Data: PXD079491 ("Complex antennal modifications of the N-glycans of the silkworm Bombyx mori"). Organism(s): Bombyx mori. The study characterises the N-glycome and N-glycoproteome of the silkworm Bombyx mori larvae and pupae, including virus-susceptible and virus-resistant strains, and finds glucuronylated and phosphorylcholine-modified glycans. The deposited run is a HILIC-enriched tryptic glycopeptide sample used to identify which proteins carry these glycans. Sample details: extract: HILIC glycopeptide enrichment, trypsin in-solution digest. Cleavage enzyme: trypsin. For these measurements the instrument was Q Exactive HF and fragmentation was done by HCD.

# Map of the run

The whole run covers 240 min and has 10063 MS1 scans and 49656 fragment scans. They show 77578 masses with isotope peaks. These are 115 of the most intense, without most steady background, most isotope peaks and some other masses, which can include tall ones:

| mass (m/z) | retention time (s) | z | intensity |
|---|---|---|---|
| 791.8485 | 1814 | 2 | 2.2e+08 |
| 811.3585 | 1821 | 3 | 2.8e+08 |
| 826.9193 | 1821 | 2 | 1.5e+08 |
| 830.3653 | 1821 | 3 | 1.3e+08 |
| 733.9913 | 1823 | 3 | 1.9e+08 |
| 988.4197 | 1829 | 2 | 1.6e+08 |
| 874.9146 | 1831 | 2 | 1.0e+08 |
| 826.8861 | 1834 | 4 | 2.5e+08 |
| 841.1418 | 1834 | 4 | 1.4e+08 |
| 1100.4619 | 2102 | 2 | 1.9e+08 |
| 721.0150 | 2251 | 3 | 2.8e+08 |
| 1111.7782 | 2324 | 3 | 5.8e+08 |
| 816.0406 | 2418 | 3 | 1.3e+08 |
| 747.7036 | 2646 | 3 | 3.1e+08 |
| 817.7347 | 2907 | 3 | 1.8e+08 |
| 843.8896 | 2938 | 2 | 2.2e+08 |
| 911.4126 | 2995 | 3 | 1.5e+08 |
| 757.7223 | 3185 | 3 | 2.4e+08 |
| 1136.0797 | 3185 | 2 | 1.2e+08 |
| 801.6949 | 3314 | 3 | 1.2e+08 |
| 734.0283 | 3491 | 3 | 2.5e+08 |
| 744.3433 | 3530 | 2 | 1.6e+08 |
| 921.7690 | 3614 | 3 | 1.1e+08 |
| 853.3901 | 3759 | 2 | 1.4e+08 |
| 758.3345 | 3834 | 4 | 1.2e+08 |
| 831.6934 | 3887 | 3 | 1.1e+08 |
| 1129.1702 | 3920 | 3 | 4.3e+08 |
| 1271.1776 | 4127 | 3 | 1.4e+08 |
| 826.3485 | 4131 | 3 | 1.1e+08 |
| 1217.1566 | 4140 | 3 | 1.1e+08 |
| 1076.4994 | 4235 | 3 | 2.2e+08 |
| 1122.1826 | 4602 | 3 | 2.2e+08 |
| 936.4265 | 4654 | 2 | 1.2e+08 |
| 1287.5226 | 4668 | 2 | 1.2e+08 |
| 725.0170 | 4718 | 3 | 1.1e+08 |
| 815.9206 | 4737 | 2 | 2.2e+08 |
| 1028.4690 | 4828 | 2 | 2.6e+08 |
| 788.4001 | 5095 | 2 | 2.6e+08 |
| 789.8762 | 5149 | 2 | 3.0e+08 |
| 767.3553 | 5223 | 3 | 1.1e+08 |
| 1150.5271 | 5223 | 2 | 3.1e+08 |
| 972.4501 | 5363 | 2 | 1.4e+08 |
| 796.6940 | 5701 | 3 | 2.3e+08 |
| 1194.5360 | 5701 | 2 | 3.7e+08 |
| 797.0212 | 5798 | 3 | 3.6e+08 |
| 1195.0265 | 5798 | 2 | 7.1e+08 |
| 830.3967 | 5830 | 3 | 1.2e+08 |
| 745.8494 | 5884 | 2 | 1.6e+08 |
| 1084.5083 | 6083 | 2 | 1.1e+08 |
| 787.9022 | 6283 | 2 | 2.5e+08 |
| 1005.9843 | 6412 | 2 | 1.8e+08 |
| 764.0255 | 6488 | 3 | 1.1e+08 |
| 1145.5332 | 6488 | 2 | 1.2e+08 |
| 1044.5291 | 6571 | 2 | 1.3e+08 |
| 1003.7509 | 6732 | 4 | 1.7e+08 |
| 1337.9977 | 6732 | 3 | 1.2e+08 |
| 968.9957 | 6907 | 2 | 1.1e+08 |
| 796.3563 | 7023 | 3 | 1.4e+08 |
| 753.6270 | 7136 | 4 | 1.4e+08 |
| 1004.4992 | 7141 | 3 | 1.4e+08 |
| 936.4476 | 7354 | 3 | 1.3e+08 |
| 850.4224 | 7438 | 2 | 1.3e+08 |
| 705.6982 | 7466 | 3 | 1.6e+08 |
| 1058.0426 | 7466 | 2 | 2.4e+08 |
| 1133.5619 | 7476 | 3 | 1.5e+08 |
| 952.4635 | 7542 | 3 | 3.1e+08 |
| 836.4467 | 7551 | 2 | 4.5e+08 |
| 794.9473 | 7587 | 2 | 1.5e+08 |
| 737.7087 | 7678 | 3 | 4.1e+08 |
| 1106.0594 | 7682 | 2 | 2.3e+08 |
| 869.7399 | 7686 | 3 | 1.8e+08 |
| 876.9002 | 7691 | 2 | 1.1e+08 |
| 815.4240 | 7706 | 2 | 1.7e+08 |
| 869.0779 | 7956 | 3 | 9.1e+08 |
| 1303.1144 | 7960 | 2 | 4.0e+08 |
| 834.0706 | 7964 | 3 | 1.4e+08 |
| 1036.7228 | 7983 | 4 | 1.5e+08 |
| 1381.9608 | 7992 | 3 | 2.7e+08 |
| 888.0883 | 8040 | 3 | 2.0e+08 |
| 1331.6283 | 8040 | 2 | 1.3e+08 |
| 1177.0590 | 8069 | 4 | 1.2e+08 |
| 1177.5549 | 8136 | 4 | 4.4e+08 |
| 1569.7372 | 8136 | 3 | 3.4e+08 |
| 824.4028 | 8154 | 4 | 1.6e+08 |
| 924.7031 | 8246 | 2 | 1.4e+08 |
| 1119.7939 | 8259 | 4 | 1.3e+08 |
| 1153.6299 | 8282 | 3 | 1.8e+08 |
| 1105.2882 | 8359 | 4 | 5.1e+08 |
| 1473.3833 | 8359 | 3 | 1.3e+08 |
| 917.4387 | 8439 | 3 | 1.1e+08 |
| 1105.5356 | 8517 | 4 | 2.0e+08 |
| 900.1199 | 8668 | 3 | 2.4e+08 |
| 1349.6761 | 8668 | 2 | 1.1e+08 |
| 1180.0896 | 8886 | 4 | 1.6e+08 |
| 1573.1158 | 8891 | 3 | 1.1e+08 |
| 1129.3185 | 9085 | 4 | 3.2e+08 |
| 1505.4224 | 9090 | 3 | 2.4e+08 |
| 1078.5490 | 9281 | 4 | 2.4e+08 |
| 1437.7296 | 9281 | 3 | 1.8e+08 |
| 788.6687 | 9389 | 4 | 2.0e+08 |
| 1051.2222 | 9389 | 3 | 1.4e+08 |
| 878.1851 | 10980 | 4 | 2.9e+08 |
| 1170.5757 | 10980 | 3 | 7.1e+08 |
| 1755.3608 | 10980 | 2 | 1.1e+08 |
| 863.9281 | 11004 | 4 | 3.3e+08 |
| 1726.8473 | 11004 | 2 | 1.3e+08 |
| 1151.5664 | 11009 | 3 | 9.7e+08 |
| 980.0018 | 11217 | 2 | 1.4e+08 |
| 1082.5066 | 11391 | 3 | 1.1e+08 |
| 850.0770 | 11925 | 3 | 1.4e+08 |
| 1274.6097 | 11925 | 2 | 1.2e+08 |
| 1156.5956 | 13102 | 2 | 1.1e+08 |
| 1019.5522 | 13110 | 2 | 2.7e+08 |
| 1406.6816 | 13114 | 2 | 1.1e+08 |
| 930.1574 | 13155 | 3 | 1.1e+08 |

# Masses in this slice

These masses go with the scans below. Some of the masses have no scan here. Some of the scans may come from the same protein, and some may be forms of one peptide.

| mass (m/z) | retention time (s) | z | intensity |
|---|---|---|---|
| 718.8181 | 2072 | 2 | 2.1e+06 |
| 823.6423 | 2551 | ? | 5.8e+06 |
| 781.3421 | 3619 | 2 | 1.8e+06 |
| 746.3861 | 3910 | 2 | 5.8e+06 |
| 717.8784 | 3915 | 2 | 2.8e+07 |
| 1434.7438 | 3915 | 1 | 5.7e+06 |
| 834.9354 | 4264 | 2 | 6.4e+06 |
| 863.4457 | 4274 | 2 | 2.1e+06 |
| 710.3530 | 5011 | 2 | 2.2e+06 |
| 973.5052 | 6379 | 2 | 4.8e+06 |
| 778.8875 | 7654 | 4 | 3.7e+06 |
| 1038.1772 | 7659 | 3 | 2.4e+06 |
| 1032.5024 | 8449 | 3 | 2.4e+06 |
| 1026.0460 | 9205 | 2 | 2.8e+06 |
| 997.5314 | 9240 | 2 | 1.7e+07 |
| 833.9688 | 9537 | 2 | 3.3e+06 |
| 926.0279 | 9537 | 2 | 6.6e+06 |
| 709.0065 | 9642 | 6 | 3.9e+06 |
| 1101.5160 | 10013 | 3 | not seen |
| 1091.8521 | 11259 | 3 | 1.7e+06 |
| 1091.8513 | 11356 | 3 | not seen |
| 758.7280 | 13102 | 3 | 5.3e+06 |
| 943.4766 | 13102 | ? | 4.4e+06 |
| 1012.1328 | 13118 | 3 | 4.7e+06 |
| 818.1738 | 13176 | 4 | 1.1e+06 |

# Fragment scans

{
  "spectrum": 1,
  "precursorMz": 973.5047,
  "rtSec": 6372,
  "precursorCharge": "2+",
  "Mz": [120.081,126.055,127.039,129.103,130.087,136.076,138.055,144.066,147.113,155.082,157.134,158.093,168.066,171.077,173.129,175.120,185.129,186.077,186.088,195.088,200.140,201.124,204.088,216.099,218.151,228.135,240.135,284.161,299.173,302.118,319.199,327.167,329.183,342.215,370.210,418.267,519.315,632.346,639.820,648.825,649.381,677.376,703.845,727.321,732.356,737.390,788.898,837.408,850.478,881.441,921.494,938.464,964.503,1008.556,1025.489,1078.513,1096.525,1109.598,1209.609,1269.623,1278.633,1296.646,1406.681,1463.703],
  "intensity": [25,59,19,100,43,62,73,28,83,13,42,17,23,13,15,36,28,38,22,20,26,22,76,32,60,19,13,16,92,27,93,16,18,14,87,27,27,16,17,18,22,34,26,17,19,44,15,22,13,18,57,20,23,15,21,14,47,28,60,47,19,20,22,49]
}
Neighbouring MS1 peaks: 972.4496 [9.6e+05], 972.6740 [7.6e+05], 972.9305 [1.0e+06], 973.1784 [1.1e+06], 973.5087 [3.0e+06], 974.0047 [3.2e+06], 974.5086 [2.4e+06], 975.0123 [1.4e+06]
Fragment ions: [(147.113, "y1+"), (218.151, "y2+"), (319.199, "y3+"), (418.267, "y4+"), (519.315, "y5+"), (737.390, "y7+"), (850.478, "y8+"), (1109.598, "y11+"), (1269.623, "y12+"), (1406.681, "y13+"), (703.845, "y13++"), (1463.703, "y14+"), (732.356, "y14++"), (788.898, "y15++"), (881.441, "y17++"), (185.129, "b2+"), (299.173, "b3+"), (370.210, "b4+"), (677.376, "b7+"), (837.408, "b8+"), (938.464, "b9+"), (1025.489, "b10+"), (1096.525, "b11+"), (1209.609, "b12+"), (1296.646, "b13+"), (648.825, "b13++"), (129.103, "y1-H2O+"), (130.087, "y1-NH3+"), (200.140, "y2-H2O+"), (201.124, "y2-NH3+"), (632.346, "y6-H2O+"), (1078.513, "b11-H2O+"), (1278.633, "b13-H2O+"), (639.820, "b13-H2O++"), (157.134, "a2+"), (342.215, "a4+"), (649.381, "a7+"), (964.503, "p-H2O++"), (158.093, "int(NA-CO)"), (186.088, "int(NA)"), (195.088, "int(GH)"), (228.135, "int(IN)")]
Putative peptide: AINALGHC(+57.02)TSAISMTVTAK - confident, 99%

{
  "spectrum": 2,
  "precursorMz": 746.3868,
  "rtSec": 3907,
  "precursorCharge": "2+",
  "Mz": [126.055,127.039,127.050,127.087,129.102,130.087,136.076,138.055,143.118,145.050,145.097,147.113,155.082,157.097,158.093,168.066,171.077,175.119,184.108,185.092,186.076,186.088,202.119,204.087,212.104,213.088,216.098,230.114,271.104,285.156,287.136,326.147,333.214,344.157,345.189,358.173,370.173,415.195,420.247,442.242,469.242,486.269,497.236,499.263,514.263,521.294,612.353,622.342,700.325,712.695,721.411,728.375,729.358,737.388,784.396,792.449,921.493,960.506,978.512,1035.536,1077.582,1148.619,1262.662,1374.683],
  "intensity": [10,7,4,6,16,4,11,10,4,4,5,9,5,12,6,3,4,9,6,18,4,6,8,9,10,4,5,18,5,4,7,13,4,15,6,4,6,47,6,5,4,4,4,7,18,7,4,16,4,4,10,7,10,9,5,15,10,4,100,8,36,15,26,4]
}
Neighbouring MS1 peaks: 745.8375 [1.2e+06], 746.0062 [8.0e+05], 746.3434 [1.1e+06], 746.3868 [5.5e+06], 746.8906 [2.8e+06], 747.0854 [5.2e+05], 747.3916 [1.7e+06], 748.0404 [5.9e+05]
Fragment ions: [(147.113, "y1+"), (333.214, "y3+"), (420.247, "y4+"), (521.294, "y5+"), (622.342, "y6+"), (721.411, "y7+"), (792.449, "y8+"), (921.493, "y9+"), (978.512, "y10+"), (1077.582, "y11+"), (1148.619, "y12+"), (1262.662, "y13+"), (230.114, "b2+"), (344.157, "b3+"), (415.195, "b4+"), (514.263, "b5+"), (700.325, "b7+"), (129.102, "y1-H2O+"), (130.087, "y1-NH3+"), (960.506, "y10-H2O+"), (212.104, "b2-H2O+"), (326.147, "b3-H2O+"), (497.236, "b5-NH3+"), (202.119, "a2+"), (486.269, "a5+"), (737.388, "p-H2O++"), (157.097, "int(VG)"), (158.093, "int(NA-CO)"), (186.088, "int(NA)"), (216.098, "int(TN)"), (285.156, "int(NAV)"), (287.136, "int(TNA)")]
Putative peptide: (+57.02)-ATNAVGEAVTTSSVK - likely, 70%

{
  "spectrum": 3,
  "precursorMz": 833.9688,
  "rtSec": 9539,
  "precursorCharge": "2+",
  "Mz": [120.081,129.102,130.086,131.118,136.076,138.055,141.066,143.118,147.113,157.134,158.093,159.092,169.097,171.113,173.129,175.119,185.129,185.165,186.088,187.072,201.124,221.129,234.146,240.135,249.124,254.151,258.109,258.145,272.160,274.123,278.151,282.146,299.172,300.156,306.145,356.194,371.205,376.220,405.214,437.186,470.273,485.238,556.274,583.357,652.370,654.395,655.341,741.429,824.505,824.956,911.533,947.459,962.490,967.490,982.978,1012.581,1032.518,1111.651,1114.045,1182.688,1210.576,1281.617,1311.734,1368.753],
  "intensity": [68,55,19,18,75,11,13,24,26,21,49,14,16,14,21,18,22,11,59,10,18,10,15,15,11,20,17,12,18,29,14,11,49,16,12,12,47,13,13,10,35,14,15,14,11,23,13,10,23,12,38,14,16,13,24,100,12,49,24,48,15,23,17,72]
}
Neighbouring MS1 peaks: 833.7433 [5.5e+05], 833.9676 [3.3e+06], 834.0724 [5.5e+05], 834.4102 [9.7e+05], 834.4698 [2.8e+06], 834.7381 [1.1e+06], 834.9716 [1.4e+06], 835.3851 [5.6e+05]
Fragment ions: [(147.113, "y1+"), (234.146, "y2+"), (371.205, "y3+"), (470.273, "y4+"), (583.357, "y5+"), (654.395, "y6+"), (824.505, "y8+"), (911.533, "y9+"), (1012.581, "y10+"), (1111.651, "y11+"), (1182.688, "y12+"), (1311.734, "y13+"), (1368.753, "y14+"), (186.088, "b2+"), (299.172, "b3+"), (356.194, "b4+"), (485.238, "b5+"), (556.274, "b6+"), (655.341, "b7+"), (129.102, "y1-H2O+"), (130.086, "y1-NH3+"), (282.146, "b3-NH3+"), (158.093, "a2+"), (824.956, "p-H2O++"), (143.118, "int(LG-CO)"), (157.134, "int(AL-CO)"), (171.113, "int(LG)"), (173.129, "int(VT-CO)"), (185.129, "int(AL)"), (187.072, "int(GE)"), (201.124, "int(VT)"), (240.135, "int(SGI-H2O)"), (254.151, "int(AVT-H2O)"), (258.109, "int(GEA)"), (258.145, "int(SGI)"), (272.160, "int(AVT)"), (300.156, "int(LGE)")]
Putative peptide: NALGEAVTSGIAIVHSK - confident, 99%

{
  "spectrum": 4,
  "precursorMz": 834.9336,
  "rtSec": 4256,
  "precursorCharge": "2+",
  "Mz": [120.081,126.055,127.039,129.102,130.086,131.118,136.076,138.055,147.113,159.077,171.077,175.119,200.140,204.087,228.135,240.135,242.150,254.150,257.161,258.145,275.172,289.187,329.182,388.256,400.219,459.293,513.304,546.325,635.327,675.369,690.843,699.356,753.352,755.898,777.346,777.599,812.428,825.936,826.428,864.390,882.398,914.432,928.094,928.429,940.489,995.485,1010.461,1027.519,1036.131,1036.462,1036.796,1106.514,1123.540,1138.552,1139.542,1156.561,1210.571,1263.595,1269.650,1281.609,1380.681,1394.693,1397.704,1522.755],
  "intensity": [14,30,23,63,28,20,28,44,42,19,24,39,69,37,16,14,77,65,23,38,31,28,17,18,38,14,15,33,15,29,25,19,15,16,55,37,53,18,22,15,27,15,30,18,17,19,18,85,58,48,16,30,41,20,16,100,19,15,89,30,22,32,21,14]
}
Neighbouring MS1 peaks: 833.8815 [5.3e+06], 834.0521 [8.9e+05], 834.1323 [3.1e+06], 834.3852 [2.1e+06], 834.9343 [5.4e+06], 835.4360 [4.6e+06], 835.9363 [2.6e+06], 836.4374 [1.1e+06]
Fragment ions: [(147.113, "y1+"), (275.172, "y2+"), (388.256, "y3+"), (459.293, "y4+"), (546.325, "y5+"), (675.369, "y6+"), (812.428, "y7+"), (940.489, "y8+"), (1027.519, "y9+"), (1156.561, "y10+"), (1269.650, "y11+"), (635.327, "y11++"), (1397.704, "y12+"), (699.356, "y12++"), (755.898, "y13++"), (159.077, "b2+"), (400.219, "b4+"), (513.304, "b5+"), (1123.540, "b10+"), (1210.571, "b11+"), (1281.609, "b12+"), (1394.693, "b13+"), (1522.755, "b14+"), (129.102, "y1-H2O+"), (130.086, "y1-NH3+"), (257.161, "y2-H2O+"), (258.145, "y2-NH3+"), (1138.552, "y10-H2O+"), (1139.542, "y10-NH3+"), (1380.681, "y12-NH3+"), (690.843, "y12-NH3++"), (254.150, "b3-H2O+"), (1106.514, "b10-NH3+"), (1263.595, "b12-H2O+"), (242.150, "int(LQ)"), (329.182, "int(SLQ)")]
Putative peptide: ASLQLESQHESALQK - confident, 99%

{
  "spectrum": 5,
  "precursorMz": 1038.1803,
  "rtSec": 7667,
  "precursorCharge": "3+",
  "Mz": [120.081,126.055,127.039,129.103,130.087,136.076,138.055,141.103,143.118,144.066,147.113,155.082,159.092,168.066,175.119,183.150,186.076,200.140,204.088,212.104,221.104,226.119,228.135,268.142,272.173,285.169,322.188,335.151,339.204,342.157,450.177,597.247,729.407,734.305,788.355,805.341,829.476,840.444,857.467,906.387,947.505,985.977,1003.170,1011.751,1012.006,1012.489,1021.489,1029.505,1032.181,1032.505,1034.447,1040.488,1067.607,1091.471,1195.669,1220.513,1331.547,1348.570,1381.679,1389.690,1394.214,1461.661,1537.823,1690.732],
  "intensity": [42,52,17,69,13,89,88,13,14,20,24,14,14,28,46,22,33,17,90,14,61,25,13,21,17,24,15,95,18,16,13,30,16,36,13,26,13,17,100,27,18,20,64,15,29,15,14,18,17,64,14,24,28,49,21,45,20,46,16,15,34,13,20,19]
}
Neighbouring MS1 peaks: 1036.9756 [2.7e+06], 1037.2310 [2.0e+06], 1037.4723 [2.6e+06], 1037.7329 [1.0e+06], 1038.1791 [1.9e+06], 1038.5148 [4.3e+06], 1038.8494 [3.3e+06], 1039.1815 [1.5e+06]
Fragment ions: [(175.119, "y1+"), (335.151, "y2+"), (450.177, "y3+"), (597.247, "y4+"), (734.305, "y5+"), (805.341, "y6+"), (906.387, "y7+"), (1034.447, "y8+"), (1091.471, "y9+"), (1220.513, "y10+"), (1348.570, "y11+"), (1461.661, "y12+"), (788.355, "y13++"), (1690.732, "y14+"), (285.169, "b2+"), (729.407, "b6+"), (857.467, "b7+"), (1067.607, "b9+"), (1195.669, "b10+"), (1537.823, "b13+"), (1389.690, "b24++"), (1331.547, "y11-NH3+"), (268.142, "b2-NH3+"), (840.444, "b7-NH3+"), (829.476, "a7+"), (1032.181, "p-H2O+++"), (1032.505, "p-NH3+++"), (200.140, "int(NI-CO)"), (226.119, "int(QP)"), (228.135, "int(NI)"), (339.204, "int(QPL)"), (120.081, "imm. F")]
Putative peptide: QRPVFTQPLQNIDNIQEGQTAHFDC(+57.02)R - confident, 99%

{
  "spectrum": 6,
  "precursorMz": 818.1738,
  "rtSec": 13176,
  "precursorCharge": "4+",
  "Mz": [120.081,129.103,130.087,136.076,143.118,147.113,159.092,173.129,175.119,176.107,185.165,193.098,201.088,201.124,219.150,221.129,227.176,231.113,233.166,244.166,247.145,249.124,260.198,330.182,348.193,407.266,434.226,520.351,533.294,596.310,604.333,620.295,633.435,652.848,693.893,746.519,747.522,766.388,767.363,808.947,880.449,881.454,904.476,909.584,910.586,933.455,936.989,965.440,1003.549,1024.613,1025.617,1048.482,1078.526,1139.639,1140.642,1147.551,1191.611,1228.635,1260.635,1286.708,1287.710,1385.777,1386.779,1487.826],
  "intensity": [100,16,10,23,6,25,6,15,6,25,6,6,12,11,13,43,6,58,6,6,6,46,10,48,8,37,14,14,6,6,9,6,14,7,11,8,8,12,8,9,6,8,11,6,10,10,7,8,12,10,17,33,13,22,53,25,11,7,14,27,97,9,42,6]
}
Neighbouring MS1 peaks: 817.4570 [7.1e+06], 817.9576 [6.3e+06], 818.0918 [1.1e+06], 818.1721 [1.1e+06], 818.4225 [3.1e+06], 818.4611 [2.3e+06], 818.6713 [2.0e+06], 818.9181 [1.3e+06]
Fragment ions: no ion series assigned
Putative peptide: no peptide assigned
Seems to contain ions of: FTVFDDYILIFIK, 2+, precursor 817.46. Ions: y1+ 147.113, b2+ 249.124, y2+ 260.198, b3+ 348.193, y3+ 407.266, y4+ 520.351, y5+ 633.435, y6+ 746.519, y7+ 909.584, y8+ 1024.613, y9+ 1139.639, y10+ 1286.708, y11+ 1385.777

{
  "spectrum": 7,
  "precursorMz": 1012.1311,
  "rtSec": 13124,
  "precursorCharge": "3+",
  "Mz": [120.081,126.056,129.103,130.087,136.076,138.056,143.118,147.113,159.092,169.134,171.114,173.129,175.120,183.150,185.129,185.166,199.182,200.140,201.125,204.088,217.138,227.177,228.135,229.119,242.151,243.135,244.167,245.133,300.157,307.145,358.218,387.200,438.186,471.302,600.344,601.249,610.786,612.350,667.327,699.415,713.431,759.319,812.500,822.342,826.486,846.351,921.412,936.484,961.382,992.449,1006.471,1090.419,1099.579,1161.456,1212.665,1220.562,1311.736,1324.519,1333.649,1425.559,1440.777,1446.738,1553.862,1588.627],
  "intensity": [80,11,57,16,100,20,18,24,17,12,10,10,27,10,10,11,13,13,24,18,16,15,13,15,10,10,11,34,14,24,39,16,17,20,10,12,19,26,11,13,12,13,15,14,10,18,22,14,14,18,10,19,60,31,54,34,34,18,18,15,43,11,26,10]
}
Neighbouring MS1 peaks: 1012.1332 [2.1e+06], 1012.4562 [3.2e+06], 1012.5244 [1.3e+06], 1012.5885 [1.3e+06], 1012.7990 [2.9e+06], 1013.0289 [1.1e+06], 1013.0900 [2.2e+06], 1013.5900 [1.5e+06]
Fragment ions: [(147.113, "y1+"), (307.145, "y2+"), (438.186, "y3+"), (601.249, "y4+"), (759.319, "y6+"), (846.351, "y7+"), (961.382, "y8+"), (1090.419, "y9+"), (1161.456, "y10+"), (1324.519, "y11+"), (1425.559, "y12+"), (1588.627, "y13+"), (822.342, "b7+"), (921.412, "b8+"), (992.449, "b9+"), (1220.562, "b11+"), (610.786, "b11++"), (1333.649, "b12+"), (667.327, "b12++"), (1446.738, "b13+"), (129.103, "y1-H2O+"), (130.087, "y1-NH3+"), (143.118, "int(VA-CO)"), (171.114, "int(VA)"), (185.129, "int(AL)"), (199.182, "int(IL-CO)"), (201.125, "int(LD-CO)"), (227.177, "int(IL)"), (229.119, "int(LD)"), (300.157, "int(ALD)"), (120.081, "imm. F"), (136.076, "imm. Y")]
Putative peptide: TTHDFGYVALDILYTYAEDSGTYMC(+57.02)K - confident, 99%

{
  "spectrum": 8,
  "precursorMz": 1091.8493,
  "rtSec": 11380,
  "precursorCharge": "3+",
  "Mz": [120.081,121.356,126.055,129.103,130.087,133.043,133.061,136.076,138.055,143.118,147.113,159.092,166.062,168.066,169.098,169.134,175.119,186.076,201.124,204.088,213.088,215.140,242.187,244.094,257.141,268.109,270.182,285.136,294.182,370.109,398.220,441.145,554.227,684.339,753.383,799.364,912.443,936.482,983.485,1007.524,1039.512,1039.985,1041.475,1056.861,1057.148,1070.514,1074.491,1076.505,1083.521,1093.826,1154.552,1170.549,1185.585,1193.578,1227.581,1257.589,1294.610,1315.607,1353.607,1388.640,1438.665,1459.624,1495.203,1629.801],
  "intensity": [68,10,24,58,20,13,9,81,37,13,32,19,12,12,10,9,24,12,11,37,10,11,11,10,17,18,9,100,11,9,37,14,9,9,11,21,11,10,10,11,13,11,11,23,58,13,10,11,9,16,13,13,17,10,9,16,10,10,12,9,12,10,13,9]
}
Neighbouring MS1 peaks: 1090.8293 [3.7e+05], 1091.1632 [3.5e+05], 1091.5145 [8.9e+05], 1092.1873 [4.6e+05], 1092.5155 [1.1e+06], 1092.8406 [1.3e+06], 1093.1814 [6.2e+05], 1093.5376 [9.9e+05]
Fragment ions: [(147.113, "y1+"), (753.383, "y7+"), (1193.578, "y11+"), (1353.607, "y12+"), (1438.665, "y25++"), (1495.203, "y26++"), (285.136, "b2+"), (398.220, "b3+"), (1227.581, "b10+"), (129.103, "y1-H2O+"), (130.087, "y1-NH3+"), (257.141, "a2+"), (244.094, "int(DAG)"), (120.081, "imm. F"), (133.043, "imm. C(cam)"), (136.076, "imm. Y")]
Putative peptide: FHITFDFGYVSLDIQHC(+57.02)VPEDAGEYSVK - probable, 90%

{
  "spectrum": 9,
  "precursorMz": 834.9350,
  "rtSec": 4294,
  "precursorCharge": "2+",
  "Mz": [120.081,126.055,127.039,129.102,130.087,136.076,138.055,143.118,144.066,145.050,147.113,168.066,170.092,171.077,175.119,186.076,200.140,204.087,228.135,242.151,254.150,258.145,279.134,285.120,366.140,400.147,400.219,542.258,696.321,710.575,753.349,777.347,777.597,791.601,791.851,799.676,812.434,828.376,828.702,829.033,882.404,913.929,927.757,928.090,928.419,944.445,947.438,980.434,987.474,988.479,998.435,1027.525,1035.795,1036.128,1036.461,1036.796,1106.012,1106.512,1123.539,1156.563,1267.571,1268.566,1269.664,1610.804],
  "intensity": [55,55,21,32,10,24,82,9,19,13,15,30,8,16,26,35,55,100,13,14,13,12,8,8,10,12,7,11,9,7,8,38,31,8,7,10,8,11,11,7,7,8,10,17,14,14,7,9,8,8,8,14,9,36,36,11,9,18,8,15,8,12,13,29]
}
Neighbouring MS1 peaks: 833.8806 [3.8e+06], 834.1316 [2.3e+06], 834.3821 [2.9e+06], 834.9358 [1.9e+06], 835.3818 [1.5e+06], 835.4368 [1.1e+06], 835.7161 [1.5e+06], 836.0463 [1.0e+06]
Same precursor as scan 4. Recurring here: scan 4's b4+, b10+, y1+, y7+, y9+, y10+ and y11+.
Fragment ions: [(147.113, "y1+"), (812.434, "y7+"), (1027.525, "y9+"), (1156.563, "y10+"), (1269.664, "y11+"), (400.219, "b4+"), (1123.539, "b10+"), (129.102, "y1-H2O+"), (130.087, "y1-NH3+"), (258.145, "y2-NH3+"), (254.150, "b3-H2O+"), (1106.512, "b10-NH3+")]
Putative peptide: ASLQLESQHESALQK - probable, 90%

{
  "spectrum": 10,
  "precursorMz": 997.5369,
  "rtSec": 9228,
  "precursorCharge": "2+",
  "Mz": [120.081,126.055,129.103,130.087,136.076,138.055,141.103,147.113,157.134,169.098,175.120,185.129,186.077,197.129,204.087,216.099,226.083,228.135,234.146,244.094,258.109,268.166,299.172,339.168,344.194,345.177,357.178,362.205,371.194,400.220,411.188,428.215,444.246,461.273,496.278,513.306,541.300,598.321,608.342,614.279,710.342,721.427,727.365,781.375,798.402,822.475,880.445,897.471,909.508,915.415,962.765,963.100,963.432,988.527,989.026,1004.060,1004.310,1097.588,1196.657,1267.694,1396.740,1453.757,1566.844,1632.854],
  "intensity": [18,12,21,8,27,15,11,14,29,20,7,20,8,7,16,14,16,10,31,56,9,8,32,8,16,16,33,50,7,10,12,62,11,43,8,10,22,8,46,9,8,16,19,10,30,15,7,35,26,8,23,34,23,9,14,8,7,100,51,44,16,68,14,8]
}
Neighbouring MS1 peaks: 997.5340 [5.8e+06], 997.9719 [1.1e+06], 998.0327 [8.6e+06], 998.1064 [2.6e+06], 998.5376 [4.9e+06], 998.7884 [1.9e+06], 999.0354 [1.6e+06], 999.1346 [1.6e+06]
Fragment ions: [(147.113, "y1+"), (234.146, "y2+"), (362.205, "y3+"), (461.273, "y4+"), (608.342, "y5+"), (721.427, "y6+"), (822.475, "y7+"), (909.508, "y8+"), (1097.588, "y10+"), (1196.657, "y11+"), (1267.694, "y12+"), (1396.740, "y13+"), (1453.757, "y14+"), (1566.844, "y15+"), (185.129, "b2+"), (299.172, "b3+"), (428.215, "b4+"), (541.300, "b5+"), (598.321, "b6+"), (727.365, "b7+"), (798.402, "b8+"), (897.471, "b9+"), (1632.854, "b16+"), (129.103, "y1-H2O+"), (130.087, "y1-NH3+"), (344.194, "y3-H2O+"), (345.177, "y3-NH3+"), (444.246, "y4-NH3+"), (411.188, "b4-NH3+"), (710.342, "b7-NH3+"), (781.375, "b8-NH3+"), (880.445, "b9-NH3+"), (157.134, "a2+"), (400.220, "a4+"), (513.306, "a5+"), (988.527, "p-H2O++"), (216.099, "int(QS)"), (226.083, "int(NE-H2O)"), (228.135, "int(IN)"), (244.094, "int(NE)"), (258.109, "int(GEA)"), (339.168, "int(INE-H2O)"), (357.178, "int(INE)"), (371.194, "int(LGEA)"), (120.081, "imm. F"), (989.026, "p-H2O++ 13C")]
Putative peptide: AINELGEAVTSSTLFVQSK - confident, 99%

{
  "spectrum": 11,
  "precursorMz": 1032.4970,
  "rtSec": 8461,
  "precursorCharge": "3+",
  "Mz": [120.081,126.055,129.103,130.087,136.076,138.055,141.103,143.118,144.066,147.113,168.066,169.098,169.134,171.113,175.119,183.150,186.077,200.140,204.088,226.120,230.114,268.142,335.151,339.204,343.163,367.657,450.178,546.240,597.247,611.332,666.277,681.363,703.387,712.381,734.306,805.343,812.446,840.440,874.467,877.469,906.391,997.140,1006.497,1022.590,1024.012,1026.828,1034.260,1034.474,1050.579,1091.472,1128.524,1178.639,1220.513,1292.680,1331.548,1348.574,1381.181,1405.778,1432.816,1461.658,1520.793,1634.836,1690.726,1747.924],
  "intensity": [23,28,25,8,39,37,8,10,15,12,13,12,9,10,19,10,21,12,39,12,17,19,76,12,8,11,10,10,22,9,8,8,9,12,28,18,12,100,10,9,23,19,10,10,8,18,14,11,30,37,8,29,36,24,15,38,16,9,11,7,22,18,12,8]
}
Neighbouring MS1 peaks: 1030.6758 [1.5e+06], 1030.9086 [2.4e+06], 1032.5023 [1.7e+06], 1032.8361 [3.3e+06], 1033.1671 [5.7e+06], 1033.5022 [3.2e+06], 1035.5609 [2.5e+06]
Against scan 5, the neutral mass is about 17.05 Da lighter. The peaks in common include scan 5's y5+, y6+, y7+, y9+, y10+, y11+, y12+ and y14+. Shifted by that mass, divided by the ion's charge: scan 5's b9+ to 1050.579, b10+ to 1178.639, b13+ to 1520.793, b24++ to 1381.181.
Fragment ions: [(175.119, "y1+"), (335.151, "y2+"), (450.178, "y3+"), (597.247, "y4+"), (734.306, "y5+"), (367.657, "y5++"), (805.343, "y6+"), (906.391, "y7+"), (1091.472, "y9+"), (546.240, "y9++"), (1220.513, "y10+"), (1348.574, "y11+"), (1461.658, "y12+"), (1690.726, "y14+"), (1128.524, "y19++"), (268.142, "b2+"), (611.332, "b5+"), (712.381, "b6+"), (840.440, "b7+"), (1050.579, "b9+"), (1178.639, "b10+"), (1292.680, "b11+"), (703.387, "b12++"), (1520.793, "b13+"), (1634.836, "b14+"), (1747.924, "b15+"), (874.467, "b15++"), (1381.181, "b24++"), (1331.548, "y11-NH3+"), (666.277, "y11-NH3++"), (812.446, "a7+"), (1026.828, "p-NH3+++"), (226.120, "int(QP)"), (230.114, "int(TQ)"), (339.204, "int(QPL)"), (343.163, "int(NID)"), (681.363, "int(PLQNID)"), (120.081, "imm. F")]
Putative peptide: (-17.03)-QRPVFTQPLQNIDNIQEGQTAHFDC(+57.02)R - confident, 99%

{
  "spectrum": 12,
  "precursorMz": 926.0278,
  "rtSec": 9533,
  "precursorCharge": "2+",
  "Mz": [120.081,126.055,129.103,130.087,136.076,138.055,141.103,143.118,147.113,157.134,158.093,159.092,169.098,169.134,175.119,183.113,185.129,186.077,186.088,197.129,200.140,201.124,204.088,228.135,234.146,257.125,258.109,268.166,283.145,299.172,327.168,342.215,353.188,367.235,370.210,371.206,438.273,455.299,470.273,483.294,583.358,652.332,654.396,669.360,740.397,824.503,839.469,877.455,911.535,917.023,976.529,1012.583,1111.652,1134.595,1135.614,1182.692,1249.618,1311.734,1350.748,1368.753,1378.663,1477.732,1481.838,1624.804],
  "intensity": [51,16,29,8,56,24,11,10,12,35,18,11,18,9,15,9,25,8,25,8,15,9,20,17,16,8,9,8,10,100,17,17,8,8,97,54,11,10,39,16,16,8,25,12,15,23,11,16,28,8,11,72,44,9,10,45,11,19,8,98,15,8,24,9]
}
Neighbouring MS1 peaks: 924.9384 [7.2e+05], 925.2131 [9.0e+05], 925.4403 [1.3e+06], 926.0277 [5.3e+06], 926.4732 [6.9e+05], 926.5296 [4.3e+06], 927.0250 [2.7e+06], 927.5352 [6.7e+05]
Against scan 3, the neutral mass is about 184.12 Da heavier. The two peak together, so the shorter may have broken off the longer in the ion source. The peaks in common include scan 3's y6+, y8+, y9+, y10+, y11+, y12+, y13+ and y14+. Moved by the same mass: that scan's b2+ to 370.210 (b4+ here), b3+ to 483.294 (b5+ here), b5+ to 669.360 (b7+ here), b6+ to 740.397 (b8+ here), b7+ to 839.469 (b9+ here).
Fragment ions: [(147.113, "y1+"), (234.146, "y2+"), (371.206, "y3+"), (470.273, "y4+"), (583.358, "y5+"), (654.396, "y6+"), (824.503, "y8+"), (911.535, "y9+"), (1012.583, "y10+"), (1111.652, "y11+"), (1182.692, "y12+"), (1311.734, "y13+"), (1368.753, "y14+"), (1481.838, "y15+"), (185.129, "b2+"), (299.172, "b3+"), (370.210, "b4+"), (483.294, "b5+"), (669.360, "b7+"), (740.397, "b8+"), (839.469, "b9+"), (129.103, "y1-H2O+"), (130.087, "y1-NH3+"), (1350.748, "y14-H2O+"), (652.332, "b7-NH3+"), (157.134, "a2+"), (342.215, "a4+"), (455.299, "a5+"), (917.023, "p-H2O++"), (158.093, "int(NA-CO)"), (183.113, "int(VT-H2O)"), (186.088, "int(NA)"), (200.140, "int(IN-CO)"), (201.124, "int(VT)"), (228.135, "int(IN)"), (258.109, "int(GEA)")]
Putative peptide: AINALGEAVTSGIAIVHSK - confident, 99%

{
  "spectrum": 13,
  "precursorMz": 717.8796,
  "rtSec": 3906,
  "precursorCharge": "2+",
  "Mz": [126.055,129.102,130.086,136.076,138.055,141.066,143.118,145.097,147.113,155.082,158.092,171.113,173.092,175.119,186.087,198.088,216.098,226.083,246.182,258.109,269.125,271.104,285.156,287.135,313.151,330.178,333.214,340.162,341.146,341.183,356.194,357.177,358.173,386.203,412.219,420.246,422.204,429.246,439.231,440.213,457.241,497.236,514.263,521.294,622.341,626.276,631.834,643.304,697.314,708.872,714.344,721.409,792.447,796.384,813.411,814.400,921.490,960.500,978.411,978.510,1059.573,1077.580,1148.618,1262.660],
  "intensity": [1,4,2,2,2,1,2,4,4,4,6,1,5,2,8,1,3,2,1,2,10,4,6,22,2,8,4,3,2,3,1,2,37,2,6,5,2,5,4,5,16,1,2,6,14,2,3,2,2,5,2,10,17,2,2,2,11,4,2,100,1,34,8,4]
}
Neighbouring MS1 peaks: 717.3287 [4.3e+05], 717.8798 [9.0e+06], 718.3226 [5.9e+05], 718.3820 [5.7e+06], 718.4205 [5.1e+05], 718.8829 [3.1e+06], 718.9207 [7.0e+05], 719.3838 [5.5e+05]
Fragment ions: [(147.113, "y1+"), (246.182, "y2+"), (333.214, "y3+"), (420.246, "y4+"), (521.294, "y5+"), (622.341, "y6+"), (721.409, "y7+"), (792.447, "y8+"), (921.490, "y9+"), (978.510, "y10+"), (1077.580, "y11+"), (1148.618, "y12+"), (1262.660, "y13+"), (631.834, "y13++"), (173.092, "b2+"), (287.135, "b3+"), (358.173, "b4+"), (457.241, "b5+"), (514.263, "b6+"), (643.304, "b7+"), (714.344, "b8+"), (813.411, "b9+"), (129.102, "y1-H2O+"), (130.086, "y1-NH3+"), (960.500, "y10-H2O+"), (1059.573, "y11-H2O+"), (155.082, "b2-H2O+"), (269.125, "b3-H2O+"), (340.162, "b4-H2O+"), (341.146, "b4-NH3+"), (439.231, "b5-H2O+"), (440.213, "b5-NH3+"), (497.236, "b6-NH3+"), (626.276, "b7-NH3+"), (697.314, "b8-NH3+"), (796.384, "b9-NH3+"), (145.097, "a2+"), (330.178, "a4+"), (429.246, "a5+"), (708.872, "p-H2O++"), (143.118, "int(AV-CO)"), (158.092, "int(NA-CO)"), (171.113, "int(AV)"), (186.087, "int(NA)"), (198.088, "int(TN-H2O)"), (216.098, "int(TN)"), (258.109, "int(GEA)"), (285.156, "int(NAV)"), (357.177, "int(AVGE)"), (386.203, "int(TNAV)")]
Putative peptide: ATNAVGEAVTTSSVK - confident, 99%

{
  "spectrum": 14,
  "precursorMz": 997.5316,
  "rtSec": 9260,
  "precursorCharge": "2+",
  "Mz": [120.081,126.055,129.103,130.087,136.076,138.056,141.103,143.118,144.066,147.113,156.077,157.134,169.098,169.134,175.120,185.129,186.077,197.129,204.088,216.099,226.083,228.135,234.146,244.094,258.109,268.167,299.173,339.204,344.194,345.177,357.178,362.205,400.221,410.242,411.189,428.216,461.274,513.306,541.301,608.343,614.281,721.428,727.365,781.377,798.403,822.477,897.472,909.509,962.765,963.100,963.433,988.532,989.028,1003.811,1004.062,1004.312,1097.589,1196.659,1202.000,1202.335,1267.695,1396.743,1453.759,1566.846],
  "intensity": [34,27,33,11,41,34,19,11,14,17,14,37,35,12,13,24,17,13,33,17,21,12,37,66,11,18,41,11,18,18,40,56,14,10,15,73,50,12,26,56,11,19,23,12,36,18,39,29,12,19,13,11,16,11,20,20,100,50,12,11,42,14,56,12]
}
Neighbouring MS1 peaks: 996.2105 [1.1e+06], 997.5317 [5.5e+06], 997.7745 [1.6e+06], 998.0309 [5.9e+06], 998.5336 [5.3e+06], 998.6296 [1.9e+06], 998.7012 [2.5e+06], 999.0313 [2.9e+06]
Same precursor as scan 10. The peaks in common include scan 10's y7+, y8+, y10+, y11+, y12+, y13+, y14+ and y15+.
Fragment ions: [(147.113, "y1+"), (234.146, "y2+"), (362.205, "y3+"), (461.274, "y4+"), (608.343, "y5+"), (721.428, "y6+"), (822.477, "y7+"), (909.509, "y8+"), (1097.589, "y10+"), (1196.659, "y11+"), (1267.695, "y12+"), (1396.743, "y13+"), (1453.759, "y14+"), (1566.846, "y15+"), (185.129, "b2+"), (299.173, "b3+"), (428.216, "b4+"), (541.301, "b5+"), (727.365, "b7+"), (798.403, "b8+"), (897.472, "b9+"), (129.103, "y1-H2O+"), (130.087, "y1-NH3+"), (344.194, "y3-H2O+"), (345.177, "y3-NH3+"), (411.189, "b4-NH3+"), (781.377, "b8-NH3+"), (157.134, "a2+"), (400.221, "a4+"), (513.306, "a5+"), (988.532, "p-H2O++"), (216.099, "int(QS)"), (226.083, "int(NE-H2O)"), (228.135, "int(IN)"), (244.094, "int(NE)"), (258.109, "int(GEA)"), (357.178, "int(INE)"), (120.081, "imm. F"), (989.028, "p-H2O++ 13C")]
Putative peptide: AINELGEAVTSSTLFVQSK - confident, 99%

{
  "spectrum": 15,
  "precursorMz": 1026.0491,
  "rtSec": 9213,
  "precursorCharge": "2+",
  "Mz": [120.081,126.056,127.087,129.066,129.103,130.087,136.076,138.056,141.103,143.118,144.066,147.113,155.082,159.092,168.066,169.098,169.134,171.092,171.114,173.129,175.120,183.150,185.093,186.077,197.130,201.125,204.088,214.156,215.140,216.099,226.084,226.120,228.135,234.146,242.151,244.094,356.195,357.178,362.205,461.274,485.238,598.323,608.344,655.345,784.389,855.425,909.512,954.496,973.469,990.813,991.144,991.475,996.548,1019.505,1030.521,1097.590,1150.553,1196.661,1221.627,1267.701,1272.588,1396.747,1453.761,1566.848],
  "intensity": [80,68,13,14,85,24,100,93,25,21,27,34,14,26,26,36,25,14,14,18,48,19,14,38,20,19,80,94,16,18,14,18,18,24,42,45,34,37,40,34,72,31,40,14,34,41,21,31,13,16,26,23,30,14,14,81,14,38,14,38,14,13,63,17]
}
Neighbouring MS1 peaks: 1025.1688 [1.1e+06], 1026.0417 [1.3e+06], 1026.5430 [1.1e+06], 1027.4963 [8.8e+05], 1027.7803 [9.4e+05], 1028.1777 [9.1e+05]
Relative to scan 10, this peptide measures about 57.02 Da heavier. Recurring here: scan 10's y5+, y8+, y10+, y11+, y12+, y13+, y14+ and y15+. Shifted by that mass: scan 10's b2+ to 242.151, b3+ to 356.195, b4+ to 485.238, b5+ to 598.323, b6+ to 655.345.
Fragment ions: [(147.113, "y1+"), (234.146, "y2+"), (362.205, "y3+"), (461.274, "y4+"), (608.344, "y5+"), (909.512, "y8+"), (996.548, "y9+"), (1097.590, "y10+"), (1196.661, "y11+"), (1267.701, "y12+"), (1396.747, "y13+"), (1453.761, "y14+"), (1566.848, "y15+"), (129.066, "b1+"), (242.151, "b2+"), (356.195, "b3+"), (485.238, "b4+"), (598.323, "b5+"), (655.345, "b6+"), (784.389, "b7+"), (855.425, "b8+"), (954.496, "b9+"), (129.103, "y1-H2O+"), (130.087, "y1-NH3+"), (214.156, "a2+"), (143.118, "int(LG-CO)"), (171.114, "int(LG)"), (173.129, "int(VT-CO)"), (197.130, "int(TL-H2O)"), (201.125, "int(VT)"), (215.140, "int(TL)"), (216.099, "int(QS)"), (226.084, "int(NE-H2O)"), (228.135, "int(IN)"), (244.094, "int(NE)"), (357.178, "int(INE)"), (120.081, "imm. F")]
Putative peptide: (+57.02)-AINELGEAVTSSTLFVQSK - probable, 85%

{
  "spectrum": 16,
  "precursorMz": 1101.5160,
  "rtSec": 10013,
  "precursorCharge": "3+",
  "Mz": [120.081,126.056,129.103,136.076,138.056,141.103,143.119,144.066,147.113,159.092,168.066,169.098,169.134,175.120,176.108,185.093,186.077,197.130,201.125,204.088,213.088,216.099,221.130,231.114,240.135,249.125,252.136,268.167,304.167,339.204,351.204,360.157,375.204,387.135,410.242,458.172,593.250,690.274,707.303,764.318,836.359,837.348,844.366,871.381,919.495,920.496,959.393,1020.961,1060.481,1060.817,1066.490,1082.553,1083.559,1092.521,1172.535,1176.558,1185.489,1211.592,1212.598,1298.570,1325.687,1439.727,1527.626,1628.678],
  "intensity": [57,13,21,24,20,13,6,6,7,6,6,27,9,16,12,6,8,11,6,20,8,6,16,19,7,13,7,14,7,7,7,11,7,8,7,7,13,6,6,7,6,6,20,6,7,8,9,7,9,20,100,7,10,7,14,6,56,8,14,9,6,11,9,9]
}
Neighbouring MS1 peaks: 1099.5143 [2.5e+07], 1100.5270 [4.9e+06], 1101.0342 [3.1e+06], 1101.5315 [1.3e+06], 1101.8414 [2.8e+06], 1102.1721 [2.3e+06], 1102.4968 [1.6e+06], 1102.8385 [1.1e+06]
Fragment ions: [(175.120, "y1+"), (844.366, "y7+"), (959.393, "y8+"), (1185.489, "y10+"), (593.250, "y10++"), (197.130, "b2-H2O+"), (120.081, "imm. F"), (136.076, "imm. Y")]
Putative peptide: LTTMHDFGYVALNM(+15.99)KYVNPEDSGTYTC(+57.02)R via the M+3 peak - unlikely, 35%; else LTTM(+15.99)HDFGYVALNMKYVN(+0.98)PEDSGTYTC(+57.02)R via the M+2 peak - unlikely, 15%; else LTTM(+15.99)HDFGYVALNMKYVNPEDSGTYTC(+57.02)R via the M+3 peak - unlikely, 5%; else LTTM(+15.99)HDFGYVALN(+0.98)MKYVNPEDSGTYTC(+57.02)R via the M+2 peak - unlikely, 5%

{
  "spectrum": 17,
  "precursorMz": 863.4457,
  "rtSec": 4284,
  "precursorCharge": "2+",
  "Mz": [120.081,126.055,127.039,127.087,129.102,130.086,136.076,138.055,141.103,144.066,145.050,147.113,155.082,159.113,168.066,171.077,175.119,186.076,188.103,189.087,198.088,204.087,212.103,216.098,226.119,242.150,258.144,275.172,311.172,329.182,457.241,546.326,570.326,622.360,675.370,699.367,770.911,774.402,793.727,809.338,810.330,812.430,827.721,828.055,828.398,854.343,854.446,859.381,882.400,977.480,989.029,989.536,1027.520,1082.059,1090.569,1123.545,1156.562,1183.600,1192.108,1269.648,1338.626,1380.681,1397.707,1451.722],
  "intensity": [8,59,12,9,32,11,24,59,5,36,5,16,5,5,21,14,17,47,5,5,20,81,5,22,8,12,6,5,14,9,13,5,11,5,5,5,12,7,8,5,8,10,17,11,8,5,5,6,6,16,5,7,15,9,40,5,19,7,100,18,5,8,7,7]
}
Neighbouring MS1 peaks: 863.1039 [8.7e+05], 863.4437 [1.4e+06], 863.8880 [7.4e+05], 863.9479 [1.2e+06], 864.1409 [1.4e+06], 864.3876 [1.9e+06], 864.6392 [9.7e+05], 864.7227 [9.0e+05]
Against scan 9, the neutral mass is about 57.02 Da heavier. The peaks in common include scan 9's y1+, y7+, y9+, y10+ and y11+. Moved by the same mass: that scan's b4+ to 457.241.
Fragment ions: [(147.113, "y1+"), (275.172, "y2+"), (546.326, "y5+"), (675.370, "y6+"), (812.430, "y7+"), (1027.520, "y9+"), (1156.562, "y10+"), (1269.648, "y11+"), (1397.707, "y12+"), (216.098, "b2+"), (329.182, "b3+"), (457.241, "b4+"), (570.326, "b5+"), (699.367, "b6+"), (1338.626, "b12+"), (1451.722, "b13+"), (129.102, "y1-H2O+"), (130.086, "y1-NH3+"), (258.144, "y2-NH3+"), (1380.681, "y12-NH3+"), (198.088, "b2-H2O+"), (311.172, "b3-H2O+"), (188.103, "a2+"), (854.446, "p-H2O++")]
Putative peptide: (+57.02)-ASLQLESQHESALQK - likely, 65%

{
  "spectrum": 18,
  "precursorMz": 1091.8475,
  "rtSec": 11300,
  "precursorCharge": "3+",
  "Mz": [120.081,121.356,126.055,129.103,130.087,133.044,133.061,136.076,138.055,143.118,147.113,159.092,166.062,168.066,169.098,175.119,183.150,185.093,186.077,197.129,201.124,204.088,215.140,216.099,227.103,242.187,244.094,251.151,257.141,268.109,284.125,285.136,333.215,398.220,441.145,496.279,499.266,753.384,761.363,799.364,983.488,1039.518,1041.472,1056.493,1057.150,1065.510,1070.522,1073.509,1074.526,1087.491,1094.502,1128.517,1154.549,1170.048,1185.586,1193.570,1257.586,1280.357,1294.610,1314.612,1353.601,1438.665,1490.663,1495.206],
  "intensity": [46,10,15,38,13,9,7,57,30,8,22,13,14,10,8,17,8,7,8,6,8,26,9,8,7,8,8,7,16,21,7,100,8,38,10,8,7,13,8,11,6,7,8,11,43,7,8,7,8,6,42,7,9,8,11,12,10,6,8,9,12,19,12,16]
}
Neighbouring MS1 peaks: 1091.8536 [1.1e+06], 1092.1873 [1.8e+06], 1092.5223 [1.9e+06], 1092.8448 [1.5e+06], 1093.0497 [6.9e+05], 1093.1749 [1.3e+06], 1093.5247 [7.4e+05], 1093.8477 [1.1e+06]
Same precursor as scan 8. Recurring here: that scan's b2+, b3+, y1+, y7+, y11+, y12+, y25++ and y26++.
Fragment ions: [(147.113, "y1+"), (333.215, "y3+"), (496.279, "y4+"), (753.384, "y7+"), (1094.502, "y10+"), (1193.570, "y11+"), (1353.601, "y12+"), (1490.663, "y13+"), (1073.509, "y19++"), (1438.665, "y25++"), (1495.206, "y26++"), (285.136, "b2+"), (398.220, "b3+"), (499.266, "b4+"), (761.363, "b6+"), (1128.517, "b9+"), (1314.612, "b11+"), (129.103, "y1-H2O+"), (130.087, "y1-NH3+"), (257.141, "a2+"), (197.129, "int(VP)"), (201.124, "int(SL)"), (215.140, "int(IT)"), (227.103, "int(PE)"), (244.094, "int(DAG)"), (251.151, "int(HI)"), (120.081, "imm. F"), (133.044, "imm. C(cam)"), (136.076, "imm. Y")]
Putative peptide: FHITFDFGYVSLDIQHC(+57.02)VPEDAGEYSVK - confident, 99%

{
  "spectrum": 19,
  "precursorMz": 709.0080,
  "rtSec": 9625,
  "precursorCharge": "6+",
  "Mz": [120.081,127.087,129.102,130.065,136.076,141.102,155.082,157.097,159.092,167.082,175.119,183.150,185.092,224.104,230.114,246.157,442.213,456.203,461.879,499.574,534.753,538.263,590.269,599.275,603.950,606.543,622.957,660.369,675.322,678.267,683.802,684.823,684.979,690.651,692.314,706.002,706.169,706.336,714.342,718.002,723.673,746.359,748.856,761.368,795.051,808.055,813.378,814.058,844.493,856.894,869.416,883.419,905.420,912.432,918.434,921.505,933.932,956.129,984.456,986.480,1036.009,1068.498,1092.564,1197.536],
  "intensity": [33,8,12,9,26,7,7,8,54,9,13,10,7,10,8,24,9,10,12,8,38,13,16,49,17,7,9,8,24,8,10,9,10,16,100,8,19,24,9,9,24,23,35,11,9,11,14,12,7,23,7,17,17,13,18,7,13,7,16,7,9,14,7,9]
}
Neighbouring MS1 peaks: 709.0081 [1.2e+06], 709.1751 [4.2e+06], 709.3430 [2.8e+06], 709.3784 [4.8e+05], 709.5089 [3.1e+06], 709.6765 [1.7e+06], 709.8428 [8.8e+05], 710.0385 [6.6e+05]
Fragment ions: [(175.119, "y1+"), (246.157, "y2+"), (538.263, "y4+"), (675.322, "y5+"), (746.359, "y6+"), (883.419, "y7+"), (442.213, "y7++"), (1068.498, "y9+"), (534.753, "y9++"), (1197.536, "y10+"), (599.275, "y10++"), (692.314, "y11++"), (461.879, "y11+++"), (748.856, "y12++"), (499.574, "y12+++"), (813.378, "y13++"), (856.894, "y14++"), (905.420, "y15++"), (603.950, "y15+++"), (933.932, "y16++"), (622.957, "y16+++"), (984.456, "y17++"), (678.267, "b10++"), (690.651, "b16+++"), (723.673, "b17+++"), (761.368, "b18+++"), (795.051, "b19+++"), (814.058, "b20+++"), (918.434, "b23+++"), (956.129, "b24+++"), (590.269, "y10-H2O++"), (683.802, "y11-NH3++"), (986.480, "b16-H3PO4++"), (1036.009, "b17-H3PO4++"), (1092.564, "b18-H3PO4++"), (706.002, "p-H2O^6"), (706.169, "p-NH3^6"), (127.087, "int(GP-CO)"), (155.082, "int(GP)"), (157.097, "int(PS-CO)"), (167.082, "int(PS-H2O)"), (185.092, "int(PS)"), (230.114, "int(TQ)"), (120.081, "imm. F"), (136.076, "imm. Y"), (159.092, "imm. W"), (706.336, "p-NH3^6 13C")]
Putative peptide: RS(+79.97)EEPDREFEKPIFTQVLTGPSELWEGQHAHYEAR - likely, 80%

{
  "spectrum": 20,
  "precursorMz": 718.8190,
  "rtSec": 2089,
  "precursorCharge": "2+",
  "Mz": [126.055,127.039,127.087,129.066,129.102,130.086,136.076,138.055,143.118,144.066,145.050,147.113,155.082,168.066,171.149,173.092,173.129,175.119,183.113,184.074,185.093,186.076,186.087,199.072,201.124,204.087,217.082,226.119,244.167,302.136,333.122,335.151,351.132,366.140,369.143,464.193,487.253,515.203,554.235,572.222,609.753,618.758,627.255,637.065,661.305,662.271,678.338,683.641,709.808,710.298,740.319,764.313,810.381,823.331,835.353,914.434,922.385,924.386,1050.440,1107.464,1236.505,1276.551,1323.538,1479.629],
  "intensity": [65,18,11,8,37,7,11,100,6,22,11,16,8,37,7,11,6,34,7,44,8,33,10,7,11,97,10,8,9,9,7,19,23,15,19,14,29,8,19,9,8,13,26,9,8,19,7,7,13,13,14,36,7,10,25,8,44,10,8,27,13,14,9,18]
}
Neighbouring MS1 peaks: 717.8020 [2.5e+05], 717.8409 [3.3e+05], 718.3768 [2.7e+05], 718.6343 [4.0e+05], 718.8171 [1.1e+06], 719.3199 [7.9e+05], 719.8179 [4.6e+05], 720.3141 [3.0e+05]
Fragment ions: [(175.119, "y1+"), (335.151, "y2+"), (464.193, "y3+"), (627.255, "y4+"), (764.313, "y5+"), (835.353, "y6+"), (922.385, "y7+"), (1050.440, "y8+"), (1107.464, "y9+"), (554.235, "y9++"), (1236.505, "y10+"), (618.758, "y10++"), (1323.538, "y11+"), (662.271, "y11++"), (201.124, "b2+"), (810.381, "b8+"), (609.753, "y10-H2O++"), (183.113, "b2-H2O+"), (173.129, "a2+"), (709.808, "p-H2O++"), (710.298, "p-NH3++"), (136.076, "imm. Y")]
Putative peptide: LSEGQSAHYEC(+57.02)R - confident, 99%

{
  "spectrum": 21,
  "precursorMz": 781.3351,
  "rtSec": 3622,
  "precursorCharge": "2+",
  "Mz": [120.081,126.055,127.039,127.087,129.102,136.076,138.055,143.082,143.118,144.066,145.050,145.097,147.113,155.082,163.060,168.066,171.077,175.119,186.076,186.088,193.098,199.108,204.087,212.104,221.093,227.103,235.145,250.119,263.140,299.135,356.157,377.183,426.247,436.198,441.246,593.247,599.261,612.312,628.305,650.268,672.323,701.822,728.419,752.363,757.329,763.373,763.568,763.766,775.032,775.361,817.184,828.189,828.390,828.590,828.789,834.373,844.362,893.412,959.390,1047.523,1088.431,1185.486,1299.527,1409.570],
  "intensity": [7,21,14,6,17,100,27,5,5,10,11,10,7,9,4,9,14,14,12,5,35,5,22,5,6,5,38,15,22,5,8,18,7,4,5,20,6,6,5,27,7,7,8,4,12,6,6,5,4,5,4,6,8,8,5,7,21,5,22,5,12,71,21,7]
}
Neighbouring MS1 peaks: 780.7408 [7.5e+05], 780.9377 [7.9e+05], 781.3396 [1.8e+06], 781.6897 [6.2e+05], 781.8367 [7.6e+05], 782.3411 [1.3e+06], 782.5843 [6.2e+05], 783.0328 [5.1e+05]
Fragment ions: [(175.119, "y1+"), (436.198, "y3+"), (599.261, "y4+"), (757.329, "y6+"), (844.362, "y7+"), (959.390, "y8+"), (1088.431, "y9+"), (1185.486, "y10+"), (593.247, "y10++"), (1299.527, "y11+"), (650.268, "y11++"), (263.140, "b2+"), (377.183, "b3+"), (235.145, "a2+"), (199.108, "int(PE-CO)"), (212.104, "int(NP)"), (227.103, "int(PE)"), (136.076, "imm. Y")]
Putative peptide: YVNPEDSGTYTC(+57.02)R - confident, 99%

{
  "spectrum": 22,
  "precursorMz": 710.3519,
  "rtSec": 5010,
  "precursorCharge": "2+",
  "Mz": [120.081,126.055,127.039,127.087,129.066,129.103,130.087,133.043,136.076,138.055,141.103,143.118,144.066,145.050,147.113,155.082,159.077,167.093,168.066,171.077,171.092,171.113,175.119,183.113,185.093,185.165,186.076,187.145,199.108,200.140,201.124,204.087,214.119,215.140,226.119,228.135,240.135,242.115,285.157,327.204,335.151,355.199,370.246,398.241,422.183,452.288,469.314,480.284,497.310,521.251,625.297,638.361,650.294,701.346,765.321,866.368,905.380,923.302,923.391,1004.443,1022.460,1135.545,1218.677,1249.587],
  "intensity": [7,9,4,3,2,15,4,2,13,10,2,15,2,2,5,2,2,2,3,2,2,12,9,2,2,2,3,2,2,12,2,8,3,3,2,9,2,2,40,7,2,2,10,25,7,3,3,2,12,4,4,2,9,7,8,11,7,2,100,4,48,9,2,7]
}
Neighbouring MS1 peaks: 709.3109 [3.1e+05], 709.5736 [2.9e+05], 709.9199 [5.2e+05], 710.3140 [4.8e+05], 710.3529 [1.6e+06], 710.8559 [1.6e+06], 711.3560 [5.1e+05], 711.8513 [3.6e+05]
Fragment ions: [(175.119, "y1+"), (335.151, "y2+"), (422.183, "y3+"), (521.251, "y4+"), (650.294, "y5+"), (765.321, "y6+"), (866.368, "y7+"), (923.391, "y8+"), (1022.460, "y9+"), (1135.545, "y10+"), (1249.587, "y11+"), (625.297, "y11++"), (171.113, "b2+"), (285.157, "b3+"), (398.241, "b4+"), (497.310, "b5+"), (905.380, "y8-H2O+"), (1004.443, "y9-H2O+"), (480.284, "b5-NH3+"), (143.118, "a2+"), (370.246, "a4+"), (469.314, "a5+"), (701.346, "p-H2O++"), (159.077, "int(GT)"), (200.140, "int(NL-CO)"), (214.119, "int(VN)"), (228.135, "int(NL)"), (327.204, "int(VNL)"), (133.043, "imm. C(cam)")]
Putative peptide: AVNLVGTDEVSC(+57.02)R - confident, 99%

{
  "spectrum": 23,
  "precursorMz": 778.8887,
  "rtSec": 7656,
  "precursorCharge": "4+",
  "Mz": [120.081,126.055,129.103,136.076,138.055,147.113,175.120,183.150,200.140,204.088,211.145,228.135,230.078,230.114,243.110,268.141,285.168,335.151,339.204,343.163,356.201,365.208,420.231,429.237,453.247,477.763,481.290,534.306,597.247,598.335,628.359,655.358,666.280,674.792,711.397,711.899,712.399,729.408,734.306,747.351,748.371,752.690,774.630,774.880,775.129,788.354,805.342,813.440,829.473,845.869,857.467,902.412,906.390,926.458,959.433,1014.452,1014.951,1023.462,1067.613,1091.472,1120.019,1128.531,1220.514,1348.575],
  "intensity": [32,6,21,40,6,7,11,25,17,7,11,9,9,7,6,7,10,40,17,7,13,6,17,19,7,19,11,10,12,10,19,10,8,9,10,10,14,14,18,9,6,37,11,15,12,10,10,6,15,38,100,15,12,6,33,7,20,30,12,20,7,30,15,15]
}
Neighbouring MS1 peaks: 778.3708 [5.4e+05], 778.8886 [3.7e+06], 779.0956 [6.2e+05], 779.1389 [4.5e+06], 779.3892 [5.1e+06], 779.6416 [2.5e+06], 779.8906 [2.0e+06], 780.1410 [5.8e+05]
Same neutral mass as scan 5, at another charge and at about the same time. The peaks in common include scan 5's y4+, y5+, y6+, y7+, y9+, y10+, y11+ and y13++.
Fragment ions: [(175.120, "y1+"), (335.151, "y2+"), (597.247, "y4+"), (734.306, "y5+"), (805.342, "y6+"), (906.390, "y7+"), (1091.472, "y9+"), (1220.514, "y10+"), (1348.575, "y11+"), (674.792, "y11++"), (788.354, "y13++"), (845.869, "y14++"), (902.412, "y15++"), (959.433, "y16++"), (1023.462, "y17++"), (1128.531, "y19++"), (752.690, "y19+++"), (285.168, "b2+"), (481.290, "b4+"), (628.359, "b5+"), (729.408, "b6+"), (365.208, "b6++"), (857.467, "b7+"), (429.237, "b7++"), (477.763, "b8++"), (1067.613, "b9+"), (534.306, "b9++"), (598.335, "b10++"), (655.358, "b11++"), (711.899, "b12++"), (666.280, "y11-NH3++"), (1014.452, "y17-H2O++"), (1014.951, "y17-NH3++"), (1120.019, "y19-NH3++"), (268.141, "b2-NH3+"), (711.397, "b6-H2O+"), (356.201, "b6-H2O++"), (420.231, "b7-H2O++"), (829.473, "a7+"), (774.630, "p-NH3++++"), (183.150, "int(PL-CO)"), (200.140, "int(NI-CO)"), (211.145, "int(PL)"), (228.135, "int(NI)"), (230.078, "int(DN)"), (230.114, "int(TQ)"), (243.110, "int(QN)"), (339.204, "int(QPL)"), (343.163, "int(NID)"), (453.247, "int(PLQN)"), (120.081, "imm. F"), (712.399, "b12++ 13C"), (774.880, "p-NH3++++ 13C"), (775.129, "p-NH3++++ 13C2")]
Putative peptide: QRPVFTQPLQNIDNIQEGQTAHFDC(+57.02)R - confident, 99%

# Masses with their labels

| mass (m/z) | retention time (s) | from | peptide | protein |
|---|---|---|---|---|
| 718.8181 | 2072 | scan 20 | LSEGQSAHYEC(+57.02)R | Bmkettin |
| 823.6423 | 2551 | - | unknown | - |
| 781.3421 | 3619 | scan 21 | YVNPEDSGTYTC(+57.02)R | Bmkettin |
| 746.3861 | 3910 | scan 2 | (+57.02)-ATNAVGEAVTTSSVK (uncertain) | Bmkettin, if the peptide is right |
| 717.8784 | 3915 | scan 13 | ATNAVGEAVTTSSVK | Bmkettin |
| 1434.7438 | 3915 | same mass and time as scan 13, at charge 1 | ATNAVGEAVTTSSVK | Bmkettin |
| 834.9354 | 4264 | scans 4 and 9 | ASLQLESQHESALQK | Bmkettin |
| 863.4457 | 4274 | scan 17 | (+57.02)-ASLQLESQHESALQK (uncertain) | Bmkettin, if the peptide is right |
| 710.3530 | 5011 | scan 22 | AVNLVGTDEVSC(+57.02)R | Bmkettin |
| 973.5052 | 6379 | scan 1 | AINALGHC(+57.02)TSAISMTVTAK | Bmkettin |
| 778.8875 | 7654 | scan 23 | QRPVFTQPLQNIDNIQEGQTAHFDC(+57.02)R | Bmkettin |
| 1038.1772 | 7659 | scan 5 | QRPVFTQPLQNIDNIQEGQTAHFDC(+57.02)R | Bmkettin |
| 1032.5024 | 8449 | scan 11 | (-17.03)-QRPVFTQPLQNIDNIQEGQTAHFDC(+57.02)R | Bmkettin |
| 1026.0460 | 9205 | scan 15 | (+57.02)-AINELGEAVTSSTLFVQSK | Bmkettin |
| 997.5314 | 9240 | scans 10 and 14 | AINELGEAVTSSTLFVQSK | Bmkettin |
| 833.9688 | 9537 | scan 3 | NALGEAVTSGIAIVHSK | Bmkettin |
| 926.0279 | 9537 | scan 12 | AINALGEAVTSGIAIVHSK | Bmkettin |
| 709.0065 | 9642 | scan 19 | RS(+79.97)EEPDREFEKPIFTQVLTGPSELWEGQHAHYEAR (uncertain) | Bmkettin, if the peptide is right |
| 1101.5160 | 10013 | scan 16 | LTTMHDFGYVALNM(+15.99)KYVNPEDSGTYTC(+57.02)R via the M+3 peak (only a guess) | Bmkettin, if the peptide is right |
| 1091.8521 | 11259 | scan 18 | FHITFDFGYVSLDIQHC(+57.02)VPEDAGEYSVK | Bmkettin |
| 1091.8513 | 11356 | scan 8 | FHITFDFGYVSLDIQHC(+57.02)VPEDAGEYSVK | Bmkettin |
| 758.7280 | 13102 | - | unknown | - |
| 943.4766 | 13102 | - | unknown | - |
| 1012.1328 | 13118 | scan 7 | TTHDFGYVALDILYTYAEDSGTYMC(+57.02)K | Bmkettin |
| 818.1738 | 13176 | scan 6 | unknown | - |

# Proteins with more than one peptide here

- Scans 1, 3, 4, 5, 7, 8, 9, 10, 11, 12, 13, 14, 15, 18, 20, 21, 22 and 23: 12 peptides of KETTIN (Bmkettin, Q8T103). These scans cover residues 1522-1534, 1655-1673, 1775-1821, 1857-1868, 2055-2069, 2161-2186, 2292-2338 and 2375-2400 of its 4816 residues. Scans 2, 16, 17 and 19 may belong here too.